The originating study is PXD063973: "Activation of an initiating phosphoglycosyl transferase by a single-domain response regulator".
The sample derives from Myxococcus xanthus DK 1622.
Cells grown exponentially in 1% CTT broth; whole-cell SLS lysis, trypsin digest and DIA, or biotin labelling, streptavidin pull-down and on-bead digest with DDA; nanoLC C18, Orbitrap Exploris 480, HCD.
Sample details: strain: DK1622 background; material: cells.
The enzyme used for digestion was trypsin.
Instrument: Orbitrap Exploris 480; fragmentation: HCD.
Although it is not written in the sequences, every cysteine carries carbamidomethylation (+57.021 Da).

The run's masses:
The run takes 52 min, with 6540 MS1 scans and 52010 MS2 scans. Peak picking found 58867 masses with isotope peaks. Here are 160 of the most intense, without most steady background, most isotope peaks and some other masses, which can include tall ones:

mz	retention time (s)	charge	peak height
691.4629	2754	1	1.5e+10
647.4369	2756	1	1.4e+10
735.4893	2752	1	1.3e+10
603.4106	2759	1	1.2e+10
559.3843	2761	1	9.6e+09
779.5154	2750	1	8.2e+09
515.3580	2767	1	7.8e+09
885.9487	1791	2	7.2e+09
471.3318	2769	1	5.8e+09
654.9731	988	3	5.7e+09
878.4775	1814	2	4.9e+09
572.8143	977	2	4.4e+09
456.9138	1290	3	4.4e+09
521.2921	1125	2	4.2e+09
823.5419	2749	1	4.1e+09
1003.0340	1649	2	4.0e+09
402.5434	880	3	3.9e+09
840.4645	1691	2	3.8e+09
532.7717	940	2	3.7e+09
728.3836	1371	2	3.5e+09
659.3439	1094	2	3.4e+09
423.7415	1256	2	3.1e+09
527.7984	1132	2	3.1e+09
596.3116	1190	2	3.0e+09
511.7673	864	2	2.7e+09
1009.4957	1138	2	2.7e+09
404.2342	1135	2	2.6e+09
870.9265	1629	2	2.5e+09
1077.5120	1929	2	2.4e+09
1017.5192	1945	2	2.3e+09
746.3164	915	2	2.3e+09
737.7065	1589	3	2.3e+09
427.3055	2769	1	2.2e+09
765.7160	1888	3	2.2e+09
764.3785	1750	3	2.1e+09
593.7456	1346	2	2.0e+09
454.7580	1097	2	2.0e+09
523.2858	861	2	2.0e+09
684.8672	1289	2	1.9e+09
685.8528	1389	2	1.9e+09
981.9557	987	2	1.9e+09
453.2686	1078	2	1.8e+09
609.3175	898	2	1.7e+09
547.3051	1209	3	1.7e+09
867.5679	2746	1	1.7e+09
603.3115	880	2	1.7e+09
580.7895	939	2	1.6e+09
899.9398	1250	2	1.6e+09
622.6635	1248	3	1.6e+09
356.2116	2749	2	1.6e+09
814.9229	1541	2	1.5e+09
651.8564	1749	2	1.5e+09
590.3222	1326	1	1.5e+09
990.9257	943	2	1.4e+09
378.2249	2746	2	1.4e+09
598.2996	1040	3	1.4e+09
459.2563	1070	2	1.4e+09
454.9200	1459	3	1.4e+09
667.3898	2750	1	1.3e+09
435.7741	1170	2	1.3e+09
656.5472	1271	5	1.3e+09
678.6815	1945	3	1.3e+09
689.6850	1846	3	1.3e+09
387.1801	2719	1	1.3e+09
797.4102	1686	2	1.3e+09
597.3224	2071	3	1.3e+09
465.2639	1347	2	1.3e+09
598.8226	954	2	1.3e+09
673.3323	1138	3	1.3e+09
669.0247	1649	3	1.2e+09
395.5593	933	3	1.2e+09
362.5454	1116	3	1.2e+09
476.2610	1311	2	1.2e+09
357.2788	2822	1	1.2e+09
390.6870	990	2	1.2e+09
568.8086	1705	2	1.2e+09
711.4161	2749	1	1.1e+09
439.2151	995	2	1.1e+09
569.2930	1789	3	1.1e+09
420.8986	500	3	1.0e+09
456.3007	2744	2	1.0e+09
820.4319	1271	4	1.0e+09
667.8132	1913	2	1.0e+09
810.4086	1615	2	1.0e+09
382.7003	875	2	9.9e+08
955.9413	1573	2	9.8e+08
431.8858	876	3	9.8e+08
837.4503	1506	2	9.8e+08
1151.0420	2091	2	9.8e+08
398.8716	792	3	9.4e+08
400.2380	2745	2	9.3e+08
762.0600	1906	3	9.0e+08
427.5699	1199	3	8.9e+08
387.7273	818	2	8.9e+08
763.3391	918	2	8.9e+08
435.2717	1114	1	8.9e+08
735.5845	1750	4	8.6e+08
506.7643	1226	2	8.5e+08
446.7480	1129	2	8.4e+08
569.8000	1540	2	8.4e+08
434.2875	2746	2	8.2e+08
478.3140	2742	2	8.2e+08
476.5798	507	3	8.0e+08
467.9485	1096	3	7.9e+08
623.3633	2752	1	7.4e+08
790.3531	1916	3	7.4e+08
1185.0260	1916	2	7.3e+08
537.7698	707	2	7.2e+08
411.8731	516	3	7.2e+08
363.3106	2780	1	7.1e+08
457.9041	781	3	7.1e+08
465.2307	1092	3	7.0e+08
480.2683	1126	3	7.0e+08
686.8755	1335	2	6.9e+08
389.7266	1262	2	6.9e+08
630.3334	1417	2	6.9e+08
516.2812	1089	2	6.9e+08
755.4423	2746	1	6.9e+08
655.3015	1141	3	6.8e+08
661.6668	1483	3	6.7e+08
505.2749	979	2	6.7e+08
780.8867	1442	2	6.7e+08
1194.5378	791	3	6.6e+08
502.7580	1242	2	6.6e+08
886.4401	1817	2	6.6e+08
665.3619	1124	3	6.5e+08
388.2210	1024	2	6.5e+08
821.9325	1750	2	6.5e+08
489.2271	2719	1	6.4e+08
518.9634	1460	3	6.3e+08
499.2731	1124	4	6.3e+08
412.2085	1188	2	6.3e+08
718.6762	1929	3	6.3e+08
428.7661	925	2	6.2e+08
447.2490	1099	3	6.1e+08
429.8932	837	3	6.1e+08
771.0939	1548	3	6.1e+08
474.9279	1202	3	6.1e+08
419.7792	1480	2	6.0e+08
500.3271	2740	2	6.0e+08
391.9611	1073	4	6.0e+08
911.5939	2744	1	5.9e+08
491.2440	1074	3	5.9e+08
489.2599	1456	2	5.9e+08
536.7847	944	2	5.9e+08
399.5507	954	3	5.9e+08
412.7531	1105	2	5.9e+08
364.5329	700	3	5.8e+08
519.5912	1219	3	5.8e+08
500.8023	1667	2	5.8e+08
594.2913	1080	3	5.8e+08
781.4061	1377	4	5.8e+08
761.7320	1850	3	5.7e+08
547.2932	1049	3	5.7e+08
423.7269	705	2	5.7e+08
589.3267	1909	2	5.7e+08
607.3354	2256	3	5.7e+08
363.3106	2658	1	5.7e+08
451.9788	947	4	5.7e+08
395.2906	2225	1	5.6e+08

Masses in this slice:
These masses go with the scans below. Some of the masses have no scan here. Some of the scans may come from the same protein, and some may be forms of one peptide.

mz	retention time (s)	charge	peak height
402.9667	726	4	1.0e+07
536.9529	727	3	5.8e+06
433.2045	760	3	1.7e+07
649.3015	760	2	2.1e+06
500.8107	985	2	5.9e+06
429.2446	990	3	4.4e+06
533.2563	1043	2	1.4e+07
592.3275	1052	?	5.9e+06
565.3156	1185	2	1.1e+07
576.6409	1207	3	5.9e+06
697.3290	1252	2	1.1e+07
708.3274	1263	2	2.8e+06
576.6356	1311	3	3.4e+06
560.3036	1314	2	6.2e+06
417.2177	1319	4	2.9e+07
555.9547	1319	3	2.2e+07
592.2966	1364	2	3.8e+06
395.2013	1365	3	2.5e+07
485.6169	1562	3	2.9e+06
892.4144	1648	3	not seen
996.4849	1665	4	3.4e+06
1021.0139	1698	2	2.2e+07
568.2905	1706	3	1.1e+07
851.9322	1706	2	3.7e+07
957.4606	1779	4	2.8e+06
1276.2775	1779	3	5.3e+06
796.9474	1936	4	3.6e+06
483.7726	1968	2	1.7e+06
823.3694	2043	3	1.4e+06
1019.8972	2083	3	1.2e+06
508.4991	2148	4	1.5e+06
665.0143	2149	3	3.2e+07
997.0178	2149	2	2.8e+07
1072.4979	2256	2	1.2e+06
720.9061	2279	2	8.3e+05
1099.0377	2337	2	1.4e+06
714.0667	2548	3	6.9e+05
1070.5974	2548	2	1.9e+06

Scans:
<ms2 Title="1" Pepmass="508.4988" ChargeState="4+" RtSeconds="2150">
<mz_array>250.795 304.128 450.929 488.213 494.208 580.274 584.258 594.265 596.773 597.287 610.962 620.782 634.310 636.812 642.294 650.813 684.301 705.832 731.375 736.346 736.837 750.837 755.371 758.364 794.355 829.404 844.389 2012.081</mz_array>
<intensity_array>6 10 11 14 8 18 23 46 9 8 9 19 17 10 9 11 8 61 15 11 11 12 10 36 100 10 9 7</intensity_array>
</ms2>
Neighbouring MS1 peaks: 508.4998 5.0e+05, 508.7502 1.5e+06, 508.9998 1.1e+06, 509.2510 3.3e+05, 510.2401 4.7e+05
Annotation:
- 731.38: y6
- 620.78: y11^2
- 705.83: y13^2
- 755.37: y14^2
- 488.21: PFQD internal
Sequence: TVSSFVGLATGELPFQDPK with a calcium ion in place of two protons (+37.947 Da); the site is not settled
ID confidence: weak, 40%
Lower-ranked matches: something unlisted (weak, 60%)
Source protein: Peptidyl-prolyl cis-trans isomerase (MXAN_3764, Q1D5X7), if the peptide is right

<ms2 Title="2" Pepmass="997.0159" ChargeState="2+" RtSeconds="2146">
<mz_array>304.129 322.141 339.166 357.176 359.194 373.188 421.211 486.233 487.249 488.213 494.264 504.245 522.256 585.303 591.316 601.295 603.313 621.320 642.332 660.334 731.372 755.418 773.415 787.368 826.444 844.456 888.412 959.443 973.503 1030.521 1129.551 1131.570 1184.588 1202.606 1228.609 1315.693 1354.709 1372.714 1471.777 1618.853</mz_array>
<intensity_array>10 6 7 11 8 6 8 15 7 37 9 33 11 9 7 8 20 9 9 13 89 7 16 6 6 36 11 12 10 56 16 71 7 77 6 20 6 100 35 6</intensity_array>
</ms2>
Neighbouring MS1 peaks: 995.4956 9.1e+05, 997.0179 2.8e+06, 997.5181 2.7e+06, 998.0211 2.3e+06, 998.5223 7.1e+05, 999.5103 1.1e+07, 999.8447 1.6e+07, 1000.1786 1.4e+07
Annotation:
- 359.19: y3
- 487.25: y4
- 731.37: y6
- 844.46: y7
- 973.50: y8
- 1030.52: y9
- 1131.57: y10
- 1202.61: y11
- 1315.69: y12
- 1372.71: y13
- 1471.78: y14
- 1618.85: y15
- 522.26: b5
- 621.32: b6
- 826.44: y7-18
- 1184.59: y11-18
- 1354.71: y13-18
- 357.18: b4-18
- 504.25: b5-18
- 603.31: b6-18
- 660.33: b7-18
- 773.42: b8-18
- 494.26: a5
- 304.13: SSF-18 internal
- 322.14: SSF internal
- 373.19: PFQ internal
- 421.21: VSSF internal
- 488.21: PFQD internal
Sequence: TVSSFVGLATGELPFQDPK
ID confidence: very strong, 99%
Lower-ranked matches: none
Source protein: Peptidyl-prolyl cis-trans isomerase (MXAN_3764, Q1D5X7)

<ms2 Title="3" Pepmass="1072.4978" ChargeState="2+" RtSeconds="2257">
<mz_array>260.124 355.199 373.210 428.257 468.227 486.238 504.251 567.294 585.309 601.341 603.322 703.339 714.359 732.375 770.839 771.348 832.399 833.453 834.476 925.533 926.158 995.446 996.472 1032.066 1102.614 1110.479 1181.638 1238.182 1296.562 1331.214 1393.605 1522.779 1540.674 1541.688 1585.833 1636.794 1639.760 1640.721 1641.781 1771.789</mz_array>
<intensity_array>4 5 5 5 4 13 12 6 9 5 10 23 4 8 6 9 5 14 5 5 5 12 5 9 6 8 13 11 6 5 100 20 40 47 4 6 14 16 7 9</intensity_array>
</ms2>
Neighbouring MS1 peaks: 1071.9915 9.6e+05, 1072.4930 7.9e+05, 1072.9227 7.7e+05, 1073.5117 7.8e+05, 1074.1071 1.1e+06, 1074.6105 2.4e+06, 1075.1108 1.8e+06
Annotation:
- 833.45: y7
- 1102.61: y10
- 1522.78: y13
- 1636.79: y14
Sequence: ECAFNPYCGVLPVLDYAR
ID confidence: weak, 60%
Lower-ranked matches: something unlisted (weak, 40%)
Source protein: Radical SAM domain protein (MXAN_5172, Q1D1Z8), if the peptide is right

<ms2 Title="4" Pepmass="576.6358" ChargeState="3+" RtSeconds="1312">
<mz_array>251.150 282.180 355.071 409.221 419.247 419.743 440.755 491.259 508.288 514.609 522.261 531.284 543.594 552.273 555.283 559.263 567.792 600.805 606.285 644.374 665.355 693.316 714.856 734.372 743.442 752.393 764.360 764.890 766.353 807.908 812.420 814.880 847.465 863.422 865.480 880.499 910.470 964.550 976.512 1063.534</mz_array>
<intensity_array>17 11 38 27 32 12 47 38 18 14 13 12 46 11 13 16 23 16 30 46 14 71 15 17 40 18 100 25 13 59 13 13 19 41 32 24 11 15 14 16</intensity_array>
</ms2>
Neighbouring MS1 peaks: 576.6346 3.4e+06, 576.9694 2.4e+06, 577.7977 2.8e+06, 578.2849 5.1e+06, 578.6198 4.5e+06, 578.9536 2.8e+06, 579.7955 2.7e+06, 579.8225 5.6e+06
Annotation:
- 491.26: y4
- 606.29: y5
- 693.32: y6
- 764.36: y7
- 863.42: y8
- 976.51: y9
- 1063.53: y10
- 600.81: y11^2
- 714.86: y13^2
- 807.91: y15^2
- 665.36: b6
- 752.39: b7
- 865.48: b8
- 964.55: b9
- 282.18: b3-18
- 734.37: b7-18
- 847.47: b8-18
Sequence: LSVLDHSIVASDSQTR
ID confidence: very strong, 99%
Lower-ranked matches: none
Source protein: Luciferase-like monooxygenase (MXAN_3632, Q1D6A4)

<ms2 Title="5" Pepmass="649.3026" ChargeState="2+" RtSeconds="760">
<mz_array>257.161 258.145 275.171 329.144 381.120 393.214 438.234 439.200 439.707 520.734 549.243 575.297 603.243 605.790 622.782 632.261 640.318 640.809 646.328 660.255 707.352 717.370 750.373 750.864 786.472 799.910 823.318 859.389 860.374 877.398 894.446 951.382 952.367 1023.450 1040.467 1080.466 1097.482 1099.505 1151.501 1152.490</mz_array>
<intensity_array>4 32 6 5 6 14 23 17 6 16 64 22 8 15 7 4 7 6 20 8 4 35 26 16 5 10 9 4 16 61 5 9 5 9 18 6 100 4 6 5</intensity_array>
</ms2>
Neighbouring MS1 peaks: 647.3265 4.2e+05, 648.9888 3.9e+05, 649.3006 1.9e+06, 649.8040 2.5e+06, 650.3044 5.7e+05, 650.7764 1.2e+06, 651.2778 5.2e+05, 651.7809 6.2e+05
Annotation:
- 275.17: y2
- 438.23: y3
- 575.30: y4
- 646.33: y5
- 717.37: y6
- 877.40: y7
- 439.20: y7^2
- 1040.47: y8
- 520.73: y8^2
- 1097.48: y9
- 549.24: y9^2
- 605.79: y10^2
- 258.15: b3
- 860.37: b8
- 1023.45: b9
- 1151.50: b10
- 257.16: y2-18
- 1080.47: y9-17
- 381.12: GYC internal
Sequence: SLGYCAAHYQK
ID confidence: very strong, 99%
Lower-ranked matches: none
Source protein: Vegetative protein (MXAN_3496, Q1D6N3)

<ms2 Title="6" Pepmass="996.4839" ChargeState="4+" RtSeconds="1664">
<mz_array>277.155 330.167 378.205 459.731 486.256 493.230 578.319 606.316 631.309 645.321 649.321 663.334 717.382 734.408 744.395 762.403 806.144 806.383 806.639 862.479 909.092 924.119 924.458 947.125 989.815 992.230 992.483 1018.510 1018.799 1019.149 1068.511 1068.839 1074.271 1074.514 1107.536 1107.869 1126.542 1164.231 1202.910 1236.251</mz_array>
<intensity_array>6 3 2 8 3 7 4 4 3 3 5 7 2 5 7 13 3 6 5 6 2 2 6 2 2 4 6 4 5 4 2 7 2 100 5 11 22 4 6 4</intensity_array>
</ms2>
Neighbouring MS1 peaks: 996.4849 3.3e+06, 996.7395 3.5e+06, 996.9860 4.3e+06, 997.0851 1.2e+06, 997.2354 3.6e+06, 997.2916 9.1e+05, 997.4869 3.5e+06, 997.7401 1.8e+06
Annotation:
- 459.73: y7^2
- 909.09: y25^3
- 1074.51: y30^3
- 1107.54: y31^3
- 1126.54: y32^3
- 1164.23: y33^3
- 1236.25: y35^3
- 277.16: b2
- 378.21: b3
- 493.23: b4
- 606.32: b5
- 663.33: b6
- 762.40: b7
- 645.32: b6-18
- 744.40: b7-18
- 578.32: a5
- 734.41: a7
- 992.23: parent-17^4
- 330.17: LTD internal
- 992.48: parent-17^4 13C
- 1107.87: y31^3 13C
Sequence: YLTDLGVPASQLGTVGYGETRPVNSASSEDAWSENRR
ID confidence: weak, 60%
Lower-ranked matches: something unlisted (weak, 40%)
Source protein: OmpA family protein (MXAN_5152, Q1D218), if the peptide is right

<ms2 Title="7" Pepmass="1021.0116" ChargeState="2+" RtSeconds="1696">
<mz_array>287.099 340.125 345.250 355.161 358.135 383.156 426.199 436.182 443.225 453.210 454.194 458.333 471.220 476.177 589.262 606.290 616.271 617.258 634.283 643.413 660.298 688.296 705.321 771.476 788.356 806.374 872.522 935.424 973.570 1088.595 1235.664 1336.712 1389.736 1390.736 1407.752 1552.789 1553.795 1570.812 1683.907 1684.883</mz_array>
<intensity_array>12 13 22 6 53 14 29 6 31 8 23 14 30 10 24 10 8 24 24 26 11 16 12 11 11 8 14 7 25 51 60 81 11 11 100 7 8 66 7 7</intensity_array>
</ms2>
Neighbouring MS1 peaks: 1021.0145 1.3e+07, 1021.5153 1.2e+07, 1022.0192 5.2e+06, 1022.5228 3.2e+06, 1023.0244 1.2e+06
Annotation:
- 345.25: y3
- 458.33: y4
- 643.41: y6
- 771.48: y7
- 872.52: y8
- 973.57: y9
- 1088.60: y10
- 1235.66: y11
- 1336.71: y12
- 1407.75: y13
- 1570.81: y14
- 1683.91: y15
- 358.14: b4
- 471.22: b5
- 634.28: b6
- 705.32: b7
- 806.37: b8
- 1389.74: y13-18
- 1552.79: y14-18
- 1553.80: y14-17
- 340.13: b4-18
- 453.21: b5-18
- 454.19: b5-17
- 616.27: b6-18
- 617.26: b6-17
- 688.30: b7-17
- 788.36: b8-18
- 935.42: b9-18
- 443.23: a5
- 606.29: a6
- 287.10: GND internal
- 1390.74: y13-18 13C
Sequence: AGNDLYATFDTTQGQIVVK
ID confidence: very strong, 99%
Lower-ranked matches: none
Source protein: Peptidyl-prolyl cis-trans isomerase (MXAN_3764, Q1D5X7)

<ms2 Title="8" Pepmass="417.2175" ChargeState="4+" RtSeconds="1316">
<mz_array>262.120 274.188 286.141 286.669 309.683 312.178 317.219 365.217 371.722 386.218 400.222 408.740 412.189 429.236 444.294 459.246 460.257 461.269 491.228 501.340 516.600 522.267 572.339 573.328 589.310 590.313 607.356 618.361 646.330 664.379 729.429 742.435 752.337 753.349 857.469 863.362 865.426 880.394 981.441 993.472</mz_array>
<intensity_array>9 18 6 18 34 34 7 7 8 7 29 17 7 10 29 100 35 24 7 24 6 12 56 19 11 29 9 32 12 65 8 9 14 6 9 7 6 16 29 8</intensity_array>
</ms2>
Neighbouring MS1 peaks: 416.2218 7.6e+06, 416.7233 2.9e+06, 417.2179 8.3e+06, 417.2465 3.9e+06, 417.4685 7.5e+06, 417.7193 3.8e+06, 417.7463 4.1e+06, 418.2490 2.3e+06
Annotation:
- 312.18: y2
- 459.25: y3
- 572.34: y4
- 286.67: y4^2
- 742.44: y6
- 371.72: y6^2
- 857.47: y7
- 429.24: y7^2
- 522.27: y12^3
- 386.22: b3
- 646.33: b5
- 981.44: b8
- 491.23: b8^2
- 286.14: DGI internal
Sequence: TQRPYYDGIIFHR
ID confidence: very strong, 99%
Lower-ranked matches: none
Source protein: Peptidyl-prolyl cis-trans isomerase (MXAN_3764, Q1D5X7)

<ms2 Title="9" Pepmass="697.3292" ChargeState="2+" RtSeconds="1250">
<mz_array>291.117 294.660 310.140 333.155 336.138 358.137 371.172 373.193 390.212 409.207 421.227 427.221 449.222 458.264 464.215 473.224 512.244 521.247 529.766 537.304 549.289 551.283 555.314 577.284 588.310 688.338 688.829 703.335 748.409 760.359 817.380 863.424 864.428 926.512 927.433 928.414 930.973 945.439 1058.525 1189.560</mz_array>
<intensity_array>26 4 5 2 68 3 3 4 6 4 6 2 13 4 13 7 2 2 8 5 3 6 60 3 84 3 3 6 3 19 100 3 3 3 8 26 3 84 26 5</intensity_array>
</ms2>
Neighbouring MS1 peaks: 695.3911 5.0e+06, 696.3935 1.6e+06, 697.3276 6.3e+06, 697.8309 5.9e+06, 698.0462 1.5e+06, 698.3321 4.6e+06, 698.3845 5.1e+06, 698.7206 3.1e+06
Annotation:
- 390.21: y4
- 588.31: y6
- 703.34: y7
- 760.36: y8
- 817.38: y9
- 945.44: y10
- 473.22: y10^2
- 1058.53: y11
- 529.77: y11^2
- 1189.56: y12
- 336.14: b3
- 449.22: b4
- 577.28: b5
- 927.43: y10-18
- 928.41: y10-17
- 464.22: y10-18^2
- 521.25: y11-17^2
- 421.23: a4
- 549.29: a5
- 358.14: QGGD internal
- 373.19: MIQ internal
Sequence: GFMIQGGDPTGTGR
ID confidence: very strong, 99%
Lower-ranked matches: none
Source protein: Peptidyl-prolyl cis-trans isomerase (MXAN_3764, Q1D5X7)

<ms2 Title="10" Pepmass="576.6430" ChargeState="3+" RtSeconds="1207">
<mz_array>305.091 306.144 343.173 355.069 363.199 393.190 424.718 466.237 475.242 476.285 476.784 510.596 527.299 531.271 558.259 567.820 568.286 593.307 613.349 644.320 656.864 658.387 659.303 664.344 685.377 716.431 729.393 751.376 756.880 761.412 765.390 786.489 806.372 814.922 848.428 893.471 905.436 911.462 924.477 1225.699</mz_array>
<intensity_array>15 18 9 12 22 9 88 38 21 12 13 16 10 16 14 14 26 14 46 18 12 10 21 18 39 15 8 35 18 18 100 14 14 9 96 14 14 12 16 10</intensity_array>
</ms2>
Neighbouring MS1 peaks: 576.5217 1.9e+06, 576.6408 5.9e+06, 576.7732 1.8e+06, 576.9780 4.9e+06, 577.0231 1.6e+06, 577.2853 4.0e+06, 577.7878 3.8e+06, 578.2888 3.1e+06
Annotation:
- 658.39: y5
- 786.49: y6
- 1225.70: y10
- 613.35: y10^2
- 656.86: y11^2
- 685.38: y12^2
- 765.39: y13^2
- 510.60: y13^3
- 814.92: y14^2
- 756.88: y13-17^2
- 305.09: CGS internal
Sequence: VVCGSPDQVKEQLLR
ID confidence: very strong, 99%
Lower-ranked matches: none
Source protein: Luciferase-like monooxygenase (MXAN_3632, Q1D6A4)

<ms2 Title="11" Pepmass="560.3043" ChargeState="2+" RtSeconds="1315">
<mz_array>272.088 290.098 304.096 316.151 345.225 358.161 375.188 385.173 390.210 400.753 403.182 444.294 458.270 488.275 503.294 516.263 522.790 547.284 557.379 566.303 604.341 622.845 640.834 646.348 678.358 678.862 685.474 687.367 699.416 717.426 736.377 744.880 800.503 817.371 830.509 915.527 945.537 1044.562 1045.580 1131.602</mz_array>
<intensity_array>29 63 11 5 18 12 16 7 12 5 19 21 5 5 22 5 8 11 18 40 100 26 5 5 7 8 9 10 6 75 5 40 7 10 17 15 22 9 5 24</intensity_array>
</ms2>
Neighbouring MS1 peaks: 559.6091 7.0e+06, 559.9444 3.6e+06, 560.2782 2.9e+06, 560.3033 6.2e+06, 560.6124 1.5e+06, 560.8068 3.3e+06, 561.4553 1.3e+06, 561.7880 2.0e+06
Annotation:
- 390.21: y3
- 503.29: y4
- 604.34: y5
- 717.43: y6
- 830.51: y7
- 945.54: y8
- 290.10: b3
- 403.18: b4
- 516.26: b5
- 699.42: y6-18
- 272.09: b3-18
- 385.17: b4-18
- 375.19: a4
- 488.28: a5
- 316.15: SDL internal
Sequence: SSDLLTINTR
ID confidence: very strong, 99%
Lower-ranked matches: none
Source protein: Luciferase-like monooxygenase (MXAN_3632, Q1D6A4)

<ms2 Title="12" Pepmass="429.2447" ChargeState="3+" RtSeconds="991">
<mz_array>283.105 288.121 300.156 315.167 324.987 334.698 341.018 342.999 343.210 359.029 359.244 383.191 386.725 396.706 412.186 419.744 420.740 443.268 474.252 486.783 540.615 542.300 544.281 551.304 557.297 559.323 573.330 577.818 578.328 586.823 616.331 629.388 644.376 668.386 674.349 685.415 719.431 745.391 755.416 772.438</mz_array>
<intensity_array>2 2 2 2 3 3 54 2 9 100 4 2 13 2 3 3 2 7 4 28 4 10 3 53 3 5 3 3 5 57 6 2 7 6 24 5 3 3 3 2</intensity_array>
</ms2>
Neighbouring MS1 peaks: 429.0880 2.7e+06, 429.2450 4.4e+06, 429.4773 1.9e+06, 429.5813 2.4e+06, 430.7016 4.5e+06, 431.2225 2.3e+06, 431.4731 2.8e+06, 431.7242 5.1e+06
Annotation:
- 685.42: y6
- 343.21: y6^2
- 772.44: y7
- 386.73: y7^2
- 443.27: y8^2
- 486.78: y9^2
- 551.30: y10^2
- 586.82: y11^2
- 668.39: y6-17
- 334.70: y6-17^2
- 755.42: y7-17
- 542.30: y10-18^2
- 577.82: y11-18^2
- 383.19: b4-18
- 288.12: AES internal
Sequence: IAESLSPSGLRR
ID confidence: very strong, 98%
Lower-ranked matches: none
Source protein: Vegetative protein (MXAN_3496, Q1D6N3)

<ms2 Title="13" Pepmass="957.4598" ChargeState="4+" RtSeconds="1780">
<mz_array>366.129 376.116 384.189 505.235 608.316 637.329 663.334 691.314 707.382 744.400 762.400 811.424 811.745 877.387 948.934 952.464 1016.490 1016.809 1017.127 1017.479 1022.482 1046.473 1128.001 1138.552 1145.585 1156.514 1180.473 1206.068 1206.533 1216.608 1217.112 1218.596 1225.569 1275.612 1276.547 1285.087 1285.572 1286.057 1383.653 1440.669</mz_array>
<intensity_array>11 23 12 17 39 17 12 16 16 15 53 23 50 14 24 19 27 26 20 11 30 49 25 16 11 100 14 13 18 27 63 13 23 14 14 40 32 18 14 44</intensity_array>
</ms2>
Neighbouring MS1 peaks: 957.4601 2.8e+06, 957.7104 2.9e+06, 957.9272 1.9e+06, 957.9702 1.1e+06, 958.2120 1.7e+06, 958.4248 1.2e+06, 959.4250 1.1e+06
Annotation:
- 505.24: y4
- 691.31: y5
- 877.39: y7
- 1180.47: y10
- 1046.47: y19^2
- 1128.00: y20^2
- 1156.51: y21^2
- 1206.07: y22^2
- 1285.09: y24^2
- 1022.48: y29^3
- 663.33: b6
- 762.40: b7
- 1145.59: b11
- 1276.55: y24-17^2
- 1440.67: y27-17^2
- 744.40: b7-18
- 384.19: PASQ internal
Sequence: YLTDLGVPASQLGTVGYGETRPVNSASSEDAWSENR
ID confidence: strong, 90%
Lower-ranked matches: none
Source protein: OmpA family protein (MXAN_5152, Q1D218)
Likely also present: MEDVGGTSWNMVGFQTR/2 at m/z 957.93, with b3 376.12, y5 608.32, y6 707.38, y8 952.46, y9 1138.55, y12 1383.65

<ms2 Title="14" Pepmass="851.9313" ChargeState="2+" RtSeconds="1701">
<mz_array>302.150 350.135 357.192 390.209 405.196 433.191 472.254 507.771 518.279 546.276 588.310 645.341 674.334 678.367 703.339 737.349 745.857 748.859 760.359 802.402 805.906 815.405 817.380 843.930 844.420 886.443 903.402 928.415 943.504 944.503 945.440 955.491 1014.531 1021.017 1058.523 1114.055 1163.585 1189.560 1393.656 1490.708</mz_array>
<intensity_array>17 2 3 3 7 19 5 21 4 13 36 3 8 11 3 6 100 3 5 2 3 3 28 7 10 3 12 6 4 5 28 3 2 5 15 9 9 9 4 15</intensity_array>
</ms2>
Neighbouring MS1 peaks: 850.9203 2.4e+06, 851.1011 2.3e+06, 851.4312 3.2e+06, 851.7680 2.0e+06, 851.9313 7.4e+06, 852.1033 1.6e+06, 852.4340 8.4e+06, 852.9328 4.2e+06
Relative to scan 9, the neutral mass is about 309.20 Da heavier. Recurring here: that scan's y4, y6, y7, y8, y9, y10, y11 and y12. Shifted by that mass: that scan's b3 to 645.34 (b6 here).
Annotation:
- 390.21: y4
- 588.31: y6
- 703.34: y7
- 760.36: y8
- 817.38: y9
- 945.44: y10
- 1058.52: y11
- 1189.56: y12
- 1393.66: y14
- 1490.71: y15
- 745.86: y15^2
- 802.40: y16^2
- 645.34: b6
- 943.50: b9
- 928.42: y10-17
- 737.35: y15-17^2
- 302.15: PGF internal
- 433.19: PGFM internal
- 546.28: PGFMI internal
- 674.33: PGFMIQ internal
- 944.50: b9 13C
Sequence: VIPGFMIQGGDPTGTGR
ID confidence: very strong, 99%
Lower-ranked matches: none
Source protein: Peptidyl-prolyl cis-trans isomerase (MXAN_3764, Q1D5X7)

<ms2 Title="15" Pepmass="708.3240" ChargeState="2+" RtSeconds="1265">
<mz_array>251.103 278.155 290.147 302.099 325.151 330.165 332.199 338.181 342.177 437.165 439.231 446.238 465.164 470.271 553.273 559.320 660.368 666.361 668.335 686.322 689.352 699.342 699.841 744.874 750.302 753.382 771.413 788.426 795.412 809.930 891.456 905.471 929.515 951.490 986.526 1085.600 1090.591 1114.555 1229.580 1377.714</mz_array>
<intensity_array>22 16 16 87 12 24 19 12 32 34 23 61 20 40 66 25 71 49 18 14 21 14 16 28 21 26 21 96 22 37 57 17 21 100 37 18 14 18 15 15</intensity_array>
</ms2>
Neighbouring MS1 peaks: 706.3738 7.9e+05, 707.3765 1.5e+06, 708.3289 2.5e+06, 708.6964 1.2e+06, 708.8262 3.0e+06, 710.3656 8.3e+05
Annotation:
- 290.15: y2
- 446.24: y4
- 559.32: y5
- 660.37: y6
- 788.43: y7
- 951.49: y8
- 1114.56: y9
- 1229.58: y10
- 302.10: b3
- 465.16: b4
- 437.17: a4
Sequence: ADDYYQTLGVDR
ID confidence: very strong, 99%
Lower-ranked matches: none
Source protein: Chaperone protein DnaJ (dnaJ, Q8KRC9)

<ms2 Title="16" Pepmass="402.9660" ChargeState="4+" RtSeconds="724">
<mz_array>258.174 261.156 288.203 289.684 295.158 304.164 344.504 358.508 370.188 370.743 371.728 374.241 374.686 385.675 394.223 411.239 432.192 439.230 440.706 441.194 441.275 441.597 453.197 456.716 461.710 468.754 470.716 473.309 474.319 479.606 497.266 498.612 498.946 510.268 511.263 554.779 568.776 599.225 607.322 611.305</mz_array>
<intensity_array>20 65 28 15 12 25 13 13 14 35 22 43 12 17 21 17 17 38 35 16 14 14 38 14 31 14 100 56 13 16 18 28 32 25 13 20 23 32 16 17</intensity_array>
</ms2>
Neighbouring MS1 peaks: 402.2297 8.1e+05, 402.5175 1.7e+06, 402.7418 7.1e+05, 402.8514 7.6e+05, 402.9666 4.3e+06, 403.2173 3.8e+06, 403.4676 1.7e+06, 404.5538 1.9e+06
Annotation:
- 261.16: y2
- 374.24: y3
- 473.31: y4
- 479.61: y12^3
- 498.61: y13^3
- 470.72: b8^2
- 568.78: b10^2
- 461.71: b8-18^2
- 498.95: y13^3 13C
Sequence: DGDDRPRQPVVINK
ID confidence: strong, 90%
Lower-ranked matches: none
Source protein: Peptidyl-prolyl cis-trans isomerase (MXAN_3764, Q1D5X7)
Likely also present: GHSMADPATYR/3 at m/z 402.52, with y3 439.23, y4 510.27, b6 599.23, y5 607.32

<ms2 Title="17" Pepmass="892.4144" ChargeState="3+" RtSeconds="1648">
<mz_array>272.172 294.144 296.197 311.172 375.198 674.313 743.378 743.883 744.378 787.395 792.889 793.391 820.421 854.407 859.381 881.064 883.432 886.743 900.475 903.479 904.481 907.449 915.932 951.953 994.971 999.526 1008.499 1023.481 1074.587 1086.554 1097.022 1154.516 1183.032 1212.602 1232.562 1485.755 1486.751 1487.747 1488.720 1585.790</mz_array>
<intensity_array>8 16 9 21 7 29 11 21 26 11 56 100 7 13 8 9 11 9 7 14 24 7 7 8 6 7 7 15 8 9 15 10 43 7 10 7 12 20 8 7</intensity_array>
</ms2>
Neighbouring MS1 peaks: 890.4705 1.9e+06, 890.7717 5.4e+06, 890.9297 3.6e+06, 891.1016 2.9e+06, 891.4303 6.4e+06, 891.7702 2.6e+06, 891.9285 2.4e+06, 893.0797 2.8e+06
Annotation:
- 375.20: y3
- 674.31: y6
- 787.40: y7
- 900.48: y8
- 1086.55: y10
- 859.38: y15^2
- 915.93: y16^2
- 994.97: y18^2
- 1023.48: y19^2
- 1097.02: y20^2
- 1154.52: y21^2
- 1183.03: y22^2
- 1232.56: y23^2
- 311.17: b3
- 294.14: b3-17
- 886.74: parent-17^3
Sequence: NPVGDFGSAITYDHDGEILPSDEAR
ID confidence: very strong, 99%
Lower-ranked matches: none
Source protein: Radical SAM domain protein (MXAN_5172, Q1D1Z8)

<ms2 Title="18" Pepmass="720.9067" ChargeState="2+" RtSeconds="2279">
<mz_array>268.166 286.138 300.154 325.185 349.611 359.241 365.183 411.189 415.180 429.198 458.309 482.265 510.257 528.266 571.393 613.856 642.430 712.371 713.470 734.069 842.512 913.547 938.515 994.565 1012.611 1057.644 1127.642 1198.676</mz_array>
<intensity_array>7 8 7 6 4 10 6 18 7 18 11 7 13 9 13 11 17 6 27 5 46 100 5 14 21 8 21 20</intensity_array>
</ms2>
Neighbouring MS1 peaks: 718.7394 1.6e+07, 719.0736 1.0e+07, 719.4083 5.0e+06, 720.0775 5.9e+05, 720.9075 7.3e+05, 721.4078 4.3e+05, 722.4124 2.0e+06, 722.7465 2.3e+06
Annotation:
- 359.24: y3
- 458.31: y4
- 571.39: y5
- 642.43: y6
- 713.47: y7
- 842.51: y8
- 913.55: y9
- 1012.61: y10
- 1127.64: y11
- 1198.68: y12
- 429.20: b4
- 528.27: b5
- 411.19: b4-18
- 510.26: b5-18
- 286.14: ADV internal
- 300.15: LAD internal
- 415.18: DVAE internal
Sequence: ELADVAEAALVALR
ID confidence: very strong, 99%
Lower-ranked matches: none
Source protein: Winged helix DNA-binding domain-containing protein (MXAN_5528, Q1D102)

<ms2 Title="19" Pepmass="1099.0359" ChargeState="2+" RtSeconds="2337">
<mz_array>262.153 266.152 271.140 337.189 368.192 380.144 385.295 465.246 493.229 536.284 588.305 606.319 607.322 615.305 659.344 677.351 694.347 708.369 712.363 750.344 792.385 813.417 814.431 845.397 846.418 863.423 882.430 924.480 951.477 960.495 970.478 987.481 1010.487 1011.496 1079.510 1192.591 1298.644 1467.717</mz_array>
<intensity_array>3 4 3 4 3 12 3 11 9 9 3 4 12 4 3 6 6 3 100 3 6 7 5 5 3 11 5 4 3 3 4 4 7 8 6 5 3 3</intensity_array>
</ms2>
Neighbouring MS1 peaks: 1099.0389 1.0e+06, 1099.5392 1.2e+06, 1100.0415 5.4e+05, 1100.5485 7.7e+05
Annotation:
- 615.31: y7
- 712.36: y8
- 813.42: y9
- 987.48: y11
- 380.14: b3
- 493.23: b4
- 606.32: b5
- 677.35: b6
- 792.39: b7
- 863.42: b8
- 1010.49: b9
- 694.35: y8-18
- 882.43: y10-18
- 588.31: b5-18
- 659.34: b6-18
- 845.40: b8-18
- 1079.51: b10-18
- 1192.59: b11-18
- 1467.72: b14-18
- 266.15: PPA internal
- 271.14: AAQ internal
- 337.19: PPAA internal
- 368.19: PAAQ internal
- 465.25: PPAAQ internal
- 536.28: PPAAQA internal
- 1011.50: b9 13C
Sequence: SYELLADAFSLSSTPPAAQAAS
ID confidence: very strong, 99%
Lower-ranked matches: none
Source protein: Luciferase-like monooxygenase (MXAN_3632, Q1D6A4)

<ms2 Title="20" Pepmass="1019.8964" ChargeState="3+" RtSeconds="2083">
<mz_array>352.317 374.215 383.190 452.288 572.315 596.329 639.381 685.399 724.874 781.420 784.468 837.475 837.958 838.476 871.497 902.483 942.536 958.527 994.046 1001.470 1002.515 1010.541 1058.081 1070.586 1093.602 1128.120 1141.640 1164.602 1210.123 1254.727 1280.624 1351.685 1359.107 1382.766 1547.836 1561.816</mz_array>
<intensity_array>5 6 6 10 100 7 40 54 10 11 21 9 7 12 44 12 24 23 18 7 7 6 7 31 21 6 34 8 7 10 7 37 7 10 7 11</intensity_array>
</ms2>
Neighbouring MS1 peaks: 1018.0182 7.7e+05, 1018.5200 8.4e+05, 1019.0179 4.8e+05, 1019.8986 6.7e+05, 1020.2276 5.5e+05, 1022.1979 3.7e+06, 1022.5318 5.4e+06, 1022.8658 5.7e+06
Annotation:
- 374.22: y3
- 572.32: y5
- 685.40: y6
- 784.47: y7
- 871.50: y8
- 942.54: y9
- 1070.59: y10
- 1141.64: y11
- 1254.73: y12
- 1382.77: y13
- 639.38: b7
- 837.48: b9
- 1351.69: b15
- 724.87: b16^2
- 1561.82: b17
- 781.42: b17^2
- 837.96: b18^2
- 958.53: b20^2
- 994.05: b21^2
- 1058.08: b22^2
- 1093.60: b23^2
- 1128.12: b24-18^2
- 383.19: PTPS internal
- 452.29: PILQ internal
- 838.48: b9 13C
Sequence: KGASPVVPTPSGDSAPILQLAQASVIPTAQR via the M+1 peak
ID confidence: very strong, 99%
Lower-ranked matches: none
Source protein: Vegetative protein (MXAN_3496, Q1D6N3)

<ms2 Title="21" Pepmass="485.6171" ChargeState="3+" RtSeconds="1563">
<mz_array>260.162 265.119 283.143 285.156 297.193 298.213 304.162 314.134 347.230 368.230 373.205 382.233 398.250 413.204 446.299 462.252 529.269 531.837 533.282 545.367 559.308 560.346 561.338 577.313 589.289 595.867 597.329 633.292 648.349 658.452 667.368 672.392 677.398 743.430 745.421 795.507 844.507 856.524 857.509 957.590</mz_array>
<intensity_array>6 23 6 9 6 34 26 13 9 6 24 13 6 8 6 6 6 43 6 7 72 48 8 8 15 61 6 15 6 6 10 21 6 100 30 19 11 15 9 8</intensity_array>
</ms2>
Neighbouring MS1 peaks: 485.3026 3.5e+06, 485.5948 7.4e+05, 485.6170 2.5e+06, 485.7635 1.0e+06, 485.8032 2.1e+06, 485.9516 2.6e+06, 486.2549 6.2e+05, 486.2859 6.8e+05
Annotation:
- 347.23: y3
- 446.30: y4
- 545.37: y5
- 658.45: y6
- 795.51: y7
- 531.84: y10^2
- 560.35: y11^2
- 595.87: y12^2
- 677.40: y13^2
- 265.12: b2
- 283.14: AGPG internal
Sequence: TYAGPGLHIVVLSK
ID confidence: very strong, 99%
Lower-ranked matches: none
Source protein: Radical SAM domain protein (MXAN_5172, Q1D1Z8)
Likely also present: LLALPTDVK/2 at m/z 485.30, with b3 298.21, y5 559.31, y6 672.39, y7 743.43

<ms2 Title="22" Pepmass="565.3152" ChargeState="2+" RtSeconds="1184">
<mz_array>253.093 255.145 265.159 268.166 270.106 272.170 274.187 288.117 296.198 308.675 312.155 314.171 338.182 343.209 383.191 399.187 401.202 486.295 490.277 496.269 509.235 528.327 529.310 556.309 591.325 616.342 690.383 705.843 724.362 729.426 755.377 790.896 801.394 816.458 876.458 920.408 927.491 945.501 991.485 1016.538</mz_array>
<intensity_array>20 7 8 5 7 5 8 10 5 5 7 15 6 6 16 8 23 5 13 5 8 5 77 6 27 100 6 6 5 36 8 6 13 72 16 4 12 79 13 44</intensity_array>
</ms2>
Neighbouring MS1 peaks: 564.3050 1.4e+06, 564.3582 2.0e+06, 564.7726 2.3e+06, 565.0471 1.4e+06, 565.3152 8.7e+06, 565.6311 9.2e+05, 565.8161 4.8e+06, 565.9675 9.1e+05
Relative to scan 12, this peptide measures about 156.10 Da lighter. Moved by the same mass, divided by the ion's charge: scan 12's y6 to 529.31 (y5 here), y6^2 to 265.16 (y5^2 here), y7 to 616.34 (y6 here), y7^2 to 308.68 (y6^2 here).
Annotation:
- 529.31: y5
- 265.16: y5^2
- 616.34: y6
- 308.68: y6^2
- 729.43: y7
- 816.46: y8
- 945.50: y9
- 1016.54: y10
- 314.17: b3
- 401.20: b4
- 927.49: y9-18
- 383.19: b4-18
- 556.31: parent-18^2
- 270.11: AES-18 internal
- 288.12: AES internal
Sequence: IAESLSPSGLR
ID confidence: very strong, 99%
Lower-ranked matches: none
Source protein: Vegetative protein (MXAN_3496, Q1D6N3)

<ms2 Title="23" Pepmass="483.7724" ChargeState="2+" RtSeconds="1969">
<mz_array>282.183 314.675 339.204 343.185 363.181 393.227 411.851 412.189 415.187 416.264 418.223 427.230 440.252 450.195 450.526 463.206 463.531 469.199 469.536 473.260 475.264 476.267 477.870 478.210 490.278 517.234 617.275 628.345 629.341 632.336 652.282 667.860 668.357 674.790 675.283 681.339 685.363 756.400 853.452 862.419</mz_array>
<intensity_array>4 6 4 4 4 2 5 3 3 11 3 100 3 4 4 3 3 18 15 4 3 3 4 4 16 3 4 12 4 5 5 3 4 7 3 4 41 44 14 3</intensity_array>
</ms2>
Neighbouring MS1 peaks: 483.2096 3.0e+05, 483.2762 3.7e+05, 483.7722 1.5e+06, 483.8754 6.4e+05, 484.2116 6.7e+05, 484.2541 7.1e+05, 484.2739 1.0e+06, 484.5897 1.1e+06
Annotation:
- 628.35: y6
- 314.68: y6^2
- 685.36: y7
- 343.19: y7^2
- 756.40: y8
- 853.45: y9
- 427.23: y9^2
- 282.18: b3
- 339.20: b4
- 418.22: y9-18^2
- 475.26: parent-17^2
Sequence: IPAGVHTGSK
ID confidence: strong, 90%
Lower-ranked matches: none
Source protein: Chaperone protein DnaJ (dnaJ, Q8KRC9)

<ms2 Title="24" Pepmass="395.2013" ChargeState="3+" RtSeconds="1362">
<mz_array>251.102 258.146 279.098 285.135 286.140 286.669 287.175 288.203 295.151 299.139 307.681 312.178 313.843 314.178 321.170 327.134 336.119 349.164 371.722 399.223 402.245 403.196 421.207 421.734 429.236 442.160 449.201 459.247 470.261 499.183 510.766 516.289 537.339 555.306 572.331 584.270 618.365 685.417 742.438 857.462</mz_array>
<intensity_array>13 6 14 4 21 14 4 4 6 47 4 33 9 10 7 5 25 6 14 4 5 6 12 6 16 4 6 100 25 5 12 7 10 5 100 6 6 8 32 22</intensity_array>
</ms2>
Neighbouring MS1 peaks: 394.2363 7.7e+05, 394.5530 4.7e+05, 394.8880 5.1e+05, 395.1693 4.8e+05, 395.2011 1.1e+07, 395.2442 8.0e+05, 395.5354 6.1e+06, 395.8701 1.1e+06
Relative to scan 8, this peptide measures about 482.26 Da lighter. Shared peaks include scan 8's y2, y3, y4, y4^2, y6, y6^2, y7 and y7^2. Shifted by that mass: that scan's b8 to 499.18 (b4 here).
Annotation:
- 312.18: y2
- 459.25: y3
- 572.33: y4
- 286.67: y4^2
- 685.42: y5
- 742.44: y6
- 371.72: y6^2
- 857.46: y7
- 429.24: y7^2
- 510.77: y8^2
- 327.13: b2
- 442.16: b3
- 499.18: b4
- 295.15: y2-17
- 555.31: y4-17
- 299.14: a2
- 251.10: YD-28 internal
- 279.10: YD internal
- 285.14: FH internal
- 286.14: DGI internal
- 336.12: YDG internal
- 399.22: DGII internal
- 449.20: YDGI internal
Sequence: YYDGIIFHR
ID confidence: very strong, 99%
Lower-ranked matches: none
Source protein: Peptidyl-prolyl cis-trans isomerase (MXAN_3764, Q1D5X7)

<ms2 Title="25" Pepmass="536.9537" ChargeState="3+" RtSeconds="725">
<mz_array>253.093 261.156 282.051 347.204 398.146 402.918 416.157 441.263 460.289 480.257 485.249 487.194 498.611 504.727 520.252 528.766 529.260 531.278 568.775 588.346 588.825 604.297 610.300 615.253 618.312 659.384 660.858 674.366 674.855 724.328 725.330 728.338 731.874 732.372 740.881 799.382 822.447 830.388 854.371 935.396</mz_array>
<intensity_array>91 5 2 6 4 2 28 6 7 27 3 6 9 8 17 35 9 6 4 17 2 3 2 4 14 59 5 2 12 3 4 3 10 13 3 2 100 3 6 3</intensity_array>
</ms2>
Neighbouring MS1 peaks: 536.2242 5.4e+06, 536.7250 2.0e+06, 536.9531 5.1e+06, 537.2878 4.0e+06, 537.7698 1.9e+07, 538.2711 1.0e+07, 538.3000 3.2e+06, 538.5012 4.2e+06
Same neutral mass as scan 16, at another charge and at about the same time. The peaks in common include scan 16's b10^2, y2 and y13^3.
Annotation:
- 261.16: y2
- 441.26: y11^3
- 498.61: y13^3
- 568.78: b10^2
- 618.31: b11^2
- 674.86: b12^2
- 731.87: b13^2
- 531.28: parent-17^3
- 732.37: b13^2 13C
Sequence: DGDDRPRQPVVINK
ID confidence: strong, 90%
Lower-ranked matches: none
Source protein: Peptidyl-prolyl cis-trans isomerase (MXAN_3764, Q1D5X7)
Likely also present: DHYAQLATR/2 at m/z 537.77, with b2 253.09, y3 347.20, b3 416.16, y4 460.29, b4 487.19, y5 588.35, b5 615.25, y6 659.38, b6 728.34, y7 822.45

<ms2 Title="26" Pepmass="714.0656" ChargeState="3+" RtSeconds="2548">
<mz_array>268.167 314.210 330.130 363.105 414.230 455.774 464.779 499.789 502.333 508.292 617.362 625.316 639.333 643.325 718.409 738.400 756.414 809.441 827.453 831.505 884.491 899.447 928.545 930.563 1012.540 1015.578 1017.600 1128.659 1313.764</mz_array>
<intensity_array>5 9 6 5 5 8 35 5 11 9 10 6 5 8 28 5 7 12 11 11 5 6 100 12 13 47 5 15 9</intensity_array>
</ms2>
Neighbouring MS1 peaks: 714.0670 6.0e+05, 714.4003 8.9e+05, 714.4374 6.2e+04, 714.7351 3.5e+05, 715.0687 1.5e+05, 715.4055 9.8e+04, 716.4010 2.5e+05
Annotation:
- 502.33: y4
- 617.36: y5
- 718.41: y6
- 831.51: y7
- 928.55: y8
- 464.78: y8^2
- 1015.58: y9
- 508.29: y9^2
- 1128.66: y10
- 1313.76: y12
- 314.21: b3
- 643.33: b6
- 756.41: b7
- 827.45: b8
- 1012.54: b10
- 455.77: y8-18^2
- 499.79: y9-17^2
- 625.32: b6-18
- 738.40: b7-18
- 809.44: b8-18
- 330.13: AEE internal
Sequence: TVLAEELAGQLSPLTDTLLR
ID confidence: very strong, 99%
Lower-ranked matches: none
Source protein: Vegetative protein (MXAN_3496, Q1D6N3)

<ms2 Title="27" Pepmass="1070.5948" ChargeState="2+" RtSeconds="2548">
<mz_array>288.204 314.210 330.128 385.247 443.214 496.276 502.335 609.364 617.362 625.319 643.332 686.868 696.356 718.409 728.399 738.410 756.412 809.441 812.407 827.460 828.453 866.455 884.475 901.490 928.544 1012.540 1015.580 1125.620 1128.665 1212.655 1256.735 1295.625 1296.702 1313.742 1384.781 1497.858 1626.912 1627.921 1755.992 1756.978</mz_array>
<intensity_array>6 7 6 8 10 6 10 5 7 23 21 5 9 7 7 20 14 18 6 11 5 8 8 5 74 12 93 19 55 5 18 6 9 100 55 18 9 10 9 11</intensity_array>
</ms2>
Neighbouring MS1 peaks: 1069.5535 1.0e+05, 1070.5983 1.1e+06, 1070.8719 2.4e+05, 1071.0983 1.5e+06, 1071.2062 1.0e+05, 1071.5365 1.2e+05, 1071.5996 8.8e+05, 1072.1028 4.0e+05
Same neutral mass as scan 26, at another charge and at about the same time. Shared peaks include scan 26's b10, y4, y5, y6, y8, y9, y10 and y12.
Annotation:
- 288.20: y2
- 502.34: y4
- 617.36: y5
- 718.41: y6
- 928.54: y8
- 1015.58: y9
- 1128.67: y10
- 1256.74: y11
- 1313.74: y12
- 1384.78: y13
- 1497.86: y14
- 1626.91: y15
- 314.21: b3
- 385.25: b4
- 643.33: b6
- 756.41: b7
- 827.46: b8
- 884.48: b9
- 1012.54: b10
- 1125.62: b11
- 1212.66: b12
- 1296.70: y12-17
- 496.28: b5-18
- 625.32: b6-18
- 738.41: b7-18
- 809.44: b8-18
- 866.46: b9-18
- 443.21: LAEE internal
- 1627.92: y15 13C
Sequence: TVLAEELAGQLSPLTDTLLR
ID confidence: very strong, 99%
Lower-ranked matches: none
Source protein: Vegetative protein (MXAN_3496, Q1D6N3)

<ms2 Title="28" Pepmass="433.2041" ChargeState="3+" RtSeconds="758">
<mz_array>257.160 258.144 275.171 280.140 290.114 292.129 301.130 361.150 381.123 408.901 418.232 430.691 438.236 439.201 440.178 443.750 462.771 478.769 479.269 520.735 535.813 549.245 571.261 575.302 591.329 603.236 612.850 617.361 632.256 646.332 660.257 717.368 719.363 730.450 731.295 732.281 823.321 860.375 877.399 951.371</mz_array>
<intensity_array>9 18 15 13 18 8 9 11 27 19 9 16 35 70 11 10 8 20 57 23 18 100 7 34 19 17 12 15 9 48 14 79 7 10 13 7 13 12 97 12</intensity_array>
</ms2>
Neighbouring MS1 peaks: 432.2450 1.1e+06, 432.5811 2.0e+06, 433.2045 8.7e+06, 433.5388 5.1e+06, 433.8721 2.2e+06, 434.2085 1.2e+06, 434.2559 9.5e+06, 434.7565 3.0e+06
The same neutral mass as scan 5, at another charge and at about the same time. The peaks in common include scan 5's y2, y3, y5, y6, y7, y7^2, y8^2 and y9^2.
Annotation:
- 275.17: y2
- 438.24: y3
- 646.33: y5
- 717.37: y6
- 877.40: y7
- 439.20: y7^2
- 520.74: y8^2
- 549.25: y9^2
- 258.14: b3
- 860.38: b8
- 430.69: b8^2
- 257.16: y2-18
- 280.14: AAH internal
- 292.13: YQ internal
- 301.13: HY internal
- 381.12: GYC internal
Sequence: SLGYCAAHYQK
ID confidence: very strong, 99%
Lower-ranked matches: none
Source protein: Vegetative protein (MXAN_3496, Q1D6N3)

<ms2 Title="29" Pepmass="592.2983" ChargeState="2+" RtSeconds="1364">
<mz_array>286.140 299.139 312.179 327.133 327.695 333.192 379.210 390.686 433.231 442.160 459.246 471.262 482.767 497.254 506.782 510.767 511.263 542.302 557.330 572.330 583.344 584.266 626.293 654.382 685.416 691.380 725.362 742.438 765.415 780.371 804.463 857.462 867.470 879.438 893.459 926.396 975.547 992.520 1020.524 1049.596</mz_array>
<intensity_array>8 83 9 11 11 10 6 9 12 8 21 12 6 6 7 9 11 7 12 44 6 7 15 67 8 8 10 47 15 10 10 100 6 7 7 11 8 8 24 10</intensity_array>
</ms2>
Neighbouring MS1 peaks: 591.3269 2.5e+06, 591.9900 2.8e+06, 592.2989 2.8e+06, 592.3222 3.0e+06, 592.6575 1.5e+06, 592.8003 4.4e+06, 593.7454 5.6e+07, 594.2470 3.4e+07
The same neutral mass as scan 24, at another charge and at about the same time. Shared peaks include scan 24's b3, y2, y3, y4, y5, y6, y7 and y8^2.
Annotation:
- 312.18: y2
- 459.25: y3
- 572.33: y4
- 685.42: y5
- 742.44: y6
- 857.46: y7
- 1020.52: y8
- 510.77: y8^2
- 327.13: b2
- 442.16: b3
- 299.14: a2
- 286.14: DGI internal
Sequence: YYDGIIFHR
ID confidence: very strong, 99%
Lower-ranked matches: none
Source protein: Peptidyl-prolyl cis-trans isomerase (MXAN_3764, Q1D5X7)

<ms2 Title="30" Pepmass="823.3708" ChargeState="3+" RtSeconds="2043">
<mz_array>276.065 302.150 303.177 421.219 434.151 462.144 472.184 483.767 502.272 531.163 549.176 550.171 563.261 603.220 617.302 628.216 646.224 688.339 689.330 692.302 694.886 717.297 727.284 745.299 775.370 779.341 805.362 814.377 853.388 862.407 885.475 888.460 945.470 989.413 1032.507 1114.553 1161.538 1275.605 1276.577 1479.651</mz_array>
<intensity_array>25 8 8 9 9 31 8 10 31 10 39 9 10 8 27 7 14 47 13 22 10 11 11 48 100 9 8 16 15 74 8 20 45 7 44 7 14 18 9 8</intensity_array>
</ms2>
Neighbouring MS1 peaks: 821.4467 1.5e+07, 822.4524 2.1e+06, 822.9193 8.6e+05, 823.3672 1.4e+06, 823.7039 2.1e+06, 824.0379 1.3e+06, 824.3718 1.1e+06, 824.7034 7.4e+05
Annotation:
- 303.18: y2
- 502.27: y4
- 617.30: y5
- 688.34: y6
- 775.37: y7
- 888.46: y8
- 945.47: y9
- 1032.51: y10
- 1161.54: y11
- 1275.61: y12
- 862.41: y16^2
- 276.07: b2
- 462.14: b3
- 549.18: b4
- 646.22: b5
- 745.30: b6
- 989.41: b8
- 805.36: y15-17^2
- 853.39: y16-18^2
- 531.16: b4-18
- 628.22: b5-18
- 727.28: b6-18
- 434.15: a3
- 302.15: PFG internal
- 563.26: PFGFN internal
- 692.30: PFGFNE internal
Sequence: CDWSPVPFGFNESGLSADAQQR
ID confidence: very strong, 99%
Lower-ranked matches: none
Source protein: OmpA family protein (MXAN_5152, Q1D218)

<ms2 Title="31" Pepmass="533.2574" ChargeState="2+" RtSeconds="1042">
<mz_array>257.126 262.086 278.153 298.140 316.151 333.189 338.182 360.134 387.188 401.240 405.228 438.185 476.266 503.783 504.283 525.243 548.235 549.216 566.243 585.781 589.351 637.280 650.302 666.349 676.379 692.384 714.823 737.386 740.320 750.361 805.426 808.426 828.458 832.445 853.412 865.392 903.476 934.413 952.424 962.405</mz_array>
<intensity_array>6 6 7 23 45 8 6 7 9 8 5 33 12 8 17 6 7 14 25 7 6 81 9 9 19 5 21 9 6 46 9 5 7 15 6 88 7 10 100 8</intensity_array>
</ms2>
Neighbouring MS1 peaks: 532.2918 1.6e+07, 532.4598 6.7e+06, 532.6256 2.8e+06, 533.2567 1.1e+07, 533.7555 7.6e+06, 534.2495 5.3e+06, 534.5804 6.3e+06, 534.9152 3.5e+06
Annotation:
- 278.15: y2
- 438.19: y3
- 566.24: y4
- 637.28: y5
- 750.36: y6
- 865.39: y7
- 952.42: y8
- 316.15: b3
- 548.24: y4-18
- 549.22: y4-17
- 934.41: y8-18
- 298.14: b3-18
- 360.13: AQC internal
- 387.19: SDLA internal
Sequence: LSDLAQCMK
ID confidence: very strong, 99%
Lower-ranked matches: none
Source protein: OmpA family protein (MXAN_5152, Q1D218)
Likely also present: AANAAFSVEGK/2 at m/z 532.77, with b3 257.13, y6 666.35, y7 737.39, y8 808.43

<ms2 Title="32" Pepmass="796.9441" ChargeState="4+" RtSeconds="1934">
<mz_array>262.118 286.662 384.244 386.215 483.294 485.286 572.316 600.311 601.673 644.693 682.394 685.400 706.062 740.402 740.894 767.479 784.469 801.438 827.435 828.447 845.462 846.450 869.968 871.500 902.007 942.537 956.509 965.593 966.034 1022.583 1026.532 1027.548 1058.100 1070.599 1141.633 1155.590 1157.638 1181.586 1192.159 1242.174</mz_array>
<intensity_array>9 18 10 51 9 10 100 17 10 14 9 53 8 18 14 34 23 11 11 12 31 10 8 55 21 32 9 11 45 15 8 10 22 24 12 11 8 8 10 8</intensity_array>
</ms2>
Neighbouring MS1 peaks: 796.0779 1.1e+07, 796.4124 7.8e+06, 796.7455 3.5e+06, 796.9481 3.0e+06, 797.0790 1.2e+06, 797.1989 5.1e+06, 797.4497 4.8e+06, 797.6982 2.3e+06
Annotation:
- 572.32: y5
- 286.66: y5^2
- 685.40: y6
- 784.47: y7
- 871.50: y8
- 942.54: y9
- 1070.60: y10
- 1141.63: y11
- 767.48: b8
- 384.24: b8^2
- 483.29: b10^2
- 740.40: b16^2
- 845.46: b18^2
- 902.01: b19^2
- 601.67: b19^3
- 966.03: b20^2
- 1022.58: b21^2
- 1058.10: b22^2
- 1157.64: b24^2
- 1192.16: b25-18^2
- 1242.17: b26-17^2
Sequence: KKGASPVVPTPSGDSAPILQLAQASVIPTAQR
ID confidence: strong, 90%
Lower-ranked matches: none
Source protein: Vegetative protein (MXAN_3496, Q1D6N3)
Likely also present: GFGLAVSDVSQAVQAQNLDVPGGR/3 at m/z 795.74, with b3 262.12, y4 386.22, y5 485.29, y6 600.31, y8 827.44, y10 1026.53

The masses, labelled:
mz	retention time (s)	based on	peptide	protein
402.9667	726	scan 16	DGDDRPRQPVVINK	Peptidyl-prolyl cis-trans isomerase (Q1D5X7)
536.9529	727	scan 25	DGDDRPRQPVVINK	Peptidyl-prolyl cis-trans isomerase (Q1D5X7)
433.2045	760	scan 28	SLGYCAAHYQK	Vegetative protein (Q1D6N3)
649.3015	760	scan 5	SLGYCAAHYQK	Vegetative protein (Q1D6N3)
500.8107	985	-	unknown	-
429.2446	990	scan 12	IAESLSPSGLRR	Vegetative protein (Q1D6N3)
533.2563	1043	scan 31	LSDLAQCMK	OmpA family protein (Q1D218)
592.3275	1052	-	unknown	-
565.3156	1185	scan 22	IAESLSPSGLR	Vegetative protein (Q1D6N3)
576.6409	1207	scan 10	VVCGSPDQVKEQLLR	Luciferase-like monooxygenase (Q1D6A4)
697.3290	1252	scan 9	GFMIQGGDPTGTGR	Peptidyl-prolyl cis-trans isomerase (Q1D5X7)
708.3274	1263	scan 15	ADDYYQTLGVDR	dnaJ
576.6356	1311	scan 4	LSVLDHSIVASDSQTR	Luciferase-like monooxygenase (Q1D6A4)
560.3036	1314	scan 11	SSDLLTINTR	Luciferase-like monooxygenase (Q1D6A4)
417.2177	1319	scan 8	TQRPYYDGIIFHR	Peptidyl-prolyl cis-trans isomerase (Q1D5X7)
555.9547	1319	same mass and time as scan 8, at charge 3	TQRPYYDGIIFHR	Peptidyl-prolyl cis-trans isomerase (Q1D5X7)
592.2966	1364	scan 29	YYDGIIFHR	Peptidyl-prolyl cis-trans isomerase (Q1D5X7)
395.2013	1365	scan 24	YYDGIIFHR	Peptidyl-prolyl cis-trans isomerase (Q1D5X7)
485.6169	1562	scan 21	TYAGPGLHIVVLSK	Radical SAM domain protein (Q1D1Z8)
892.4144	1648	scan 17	NPVGDFGSAITYDHDGEILPSDEAR	Radical SAM domain protein (Q1D1Z8)
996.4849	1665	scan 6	YLTDLGVPASQLGTVGYGETRPVNSASSEDAWSENRR (uncertain)	OmpA family protein (Q1D218), if the peptide is right
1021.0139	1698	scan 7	AGNDLYATFDTTQGQIVVK	Peptidyl-prolyl cis-trans isomerase (Q1D5X7)
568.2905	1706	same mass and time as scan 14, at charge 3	VIPGFMIQGGDPTGTGR	Peptidyl-prolyl cis-trans isomerase (Q1D5X7)
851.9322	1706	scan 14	VIPGFMIQGGDPTGTGR	Peptidyl-prolyl cis-trans isomerase (Q1D5X7)
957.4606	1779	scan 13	YLTDLGVPASQLGTVGYGETRPVNSASSEDAWSENR	OmpA family protein (Q1D218)
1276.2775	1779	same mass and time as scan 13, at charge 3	YLTDLGVPASQLGTVGYGETRPVNSASSEDAWSENR	OmpA family protein (Q1D218)
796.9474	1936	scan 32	KKGASPVVPTPSGDSAPILQLAQASVIPTAQR	Vegetative protein (Q1D6N3)
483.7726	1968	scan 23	IPAGVHTGSK	dnaJ
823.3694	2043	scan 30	CDWSPVPFGFNESGLSADAQQR	OmpA family protein (Q1D218)
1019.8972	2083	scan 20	KGASPVVPTPSGDSAPILQLAQASVIPTAQR via the M+1 peak	Vegetative protein (Q1D6N3)
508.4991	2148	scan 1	TVSSFVGLATGELPFQDPK + a calcium ion in place of two protons (+37.947 Da) (site open) (only a guess)	Peptidyl-prolyl cis-trans isomerase (Q1D5X7), if the peptide is right
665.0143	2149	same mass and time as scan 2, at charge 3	TVSSFVGLATGELPFQDPK	Peptidyl-prolyl cis-trans isomerase (Q1D5X7)
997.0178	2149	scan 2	TVSSFVGLATGELPFQDPK	Peptidyl-prolyl cis-trans isomerase (Q1D5X7)
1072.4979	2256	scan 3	ECAFNPYCGVLPVLDYAR (uncertain)	Radical SAM domain protein (Q1D1Z8), if the peptide is right
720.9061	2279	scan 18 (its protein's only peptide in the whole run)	ELADVAEAALVALR	Winged helix DNA-binding domain-containing protein (Q1D102) (rests on one peptide)
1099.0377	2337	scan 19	SYELLADAFSLSSTPPAAQAAS	Luciferase-like monooxygenase (Q1D6A4)
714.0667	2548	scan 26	TVLAEELAGQLSPLTDTLLR	Vegetative protein (Q1D6N3)
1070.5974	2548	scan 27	TVLAEELAGQLSPLTDTLLR	Vegetative protein (Q1D6N3)

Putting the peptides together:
- Scans 2, 7, 8, 9, 14, 16, 24, 25 and 29: 7 peptides of Peptidyl-prolyl cis-trans isomerase (MXAN_3764, Q1D5X7). These scans cover residues 24-42, 51-69, 74-103 and 177-190 of its 198 residues. Scan 1 may belong here too.
- Scans 4, 10, 11 and 19: 4 peptides of Luciferase-like monooxygenase (MXAN_3632, Q1D6A4). These scans cover residues 3-18, 240-249, 283-297 and 322-343 of its 343 residues.
- Scans 5, 12, 20, 22, 26, 27, 28 and 32: 6 peptides of Vegetative protein (MXAN_3496, Q1D6N3). These scans cover residues 10-41, 92-102 and 162-193 of its 217 residues.
- Scans 13, 30 and 31: 3 peptides of OmpA family protein (MXAN_5152, Q1D218). These scans cover residues 143-173 and 208-243 of its 249 residues. Scan 6 may belong here too.
- Scans 15 and 23: 2 peptides of Chaperone protein DnaJ (dnaJ, Q8KRC9). These scans cover residues 2-13 and 249-258 of its 391 residues.
- Scans 17 and 21: 2 peptides of Radical SAM domain protein (MXAN_5172, Q1D1Z8). These scans cover residues 86-99 and 347-371 of its 501 residues. Scan 3 may belong here too.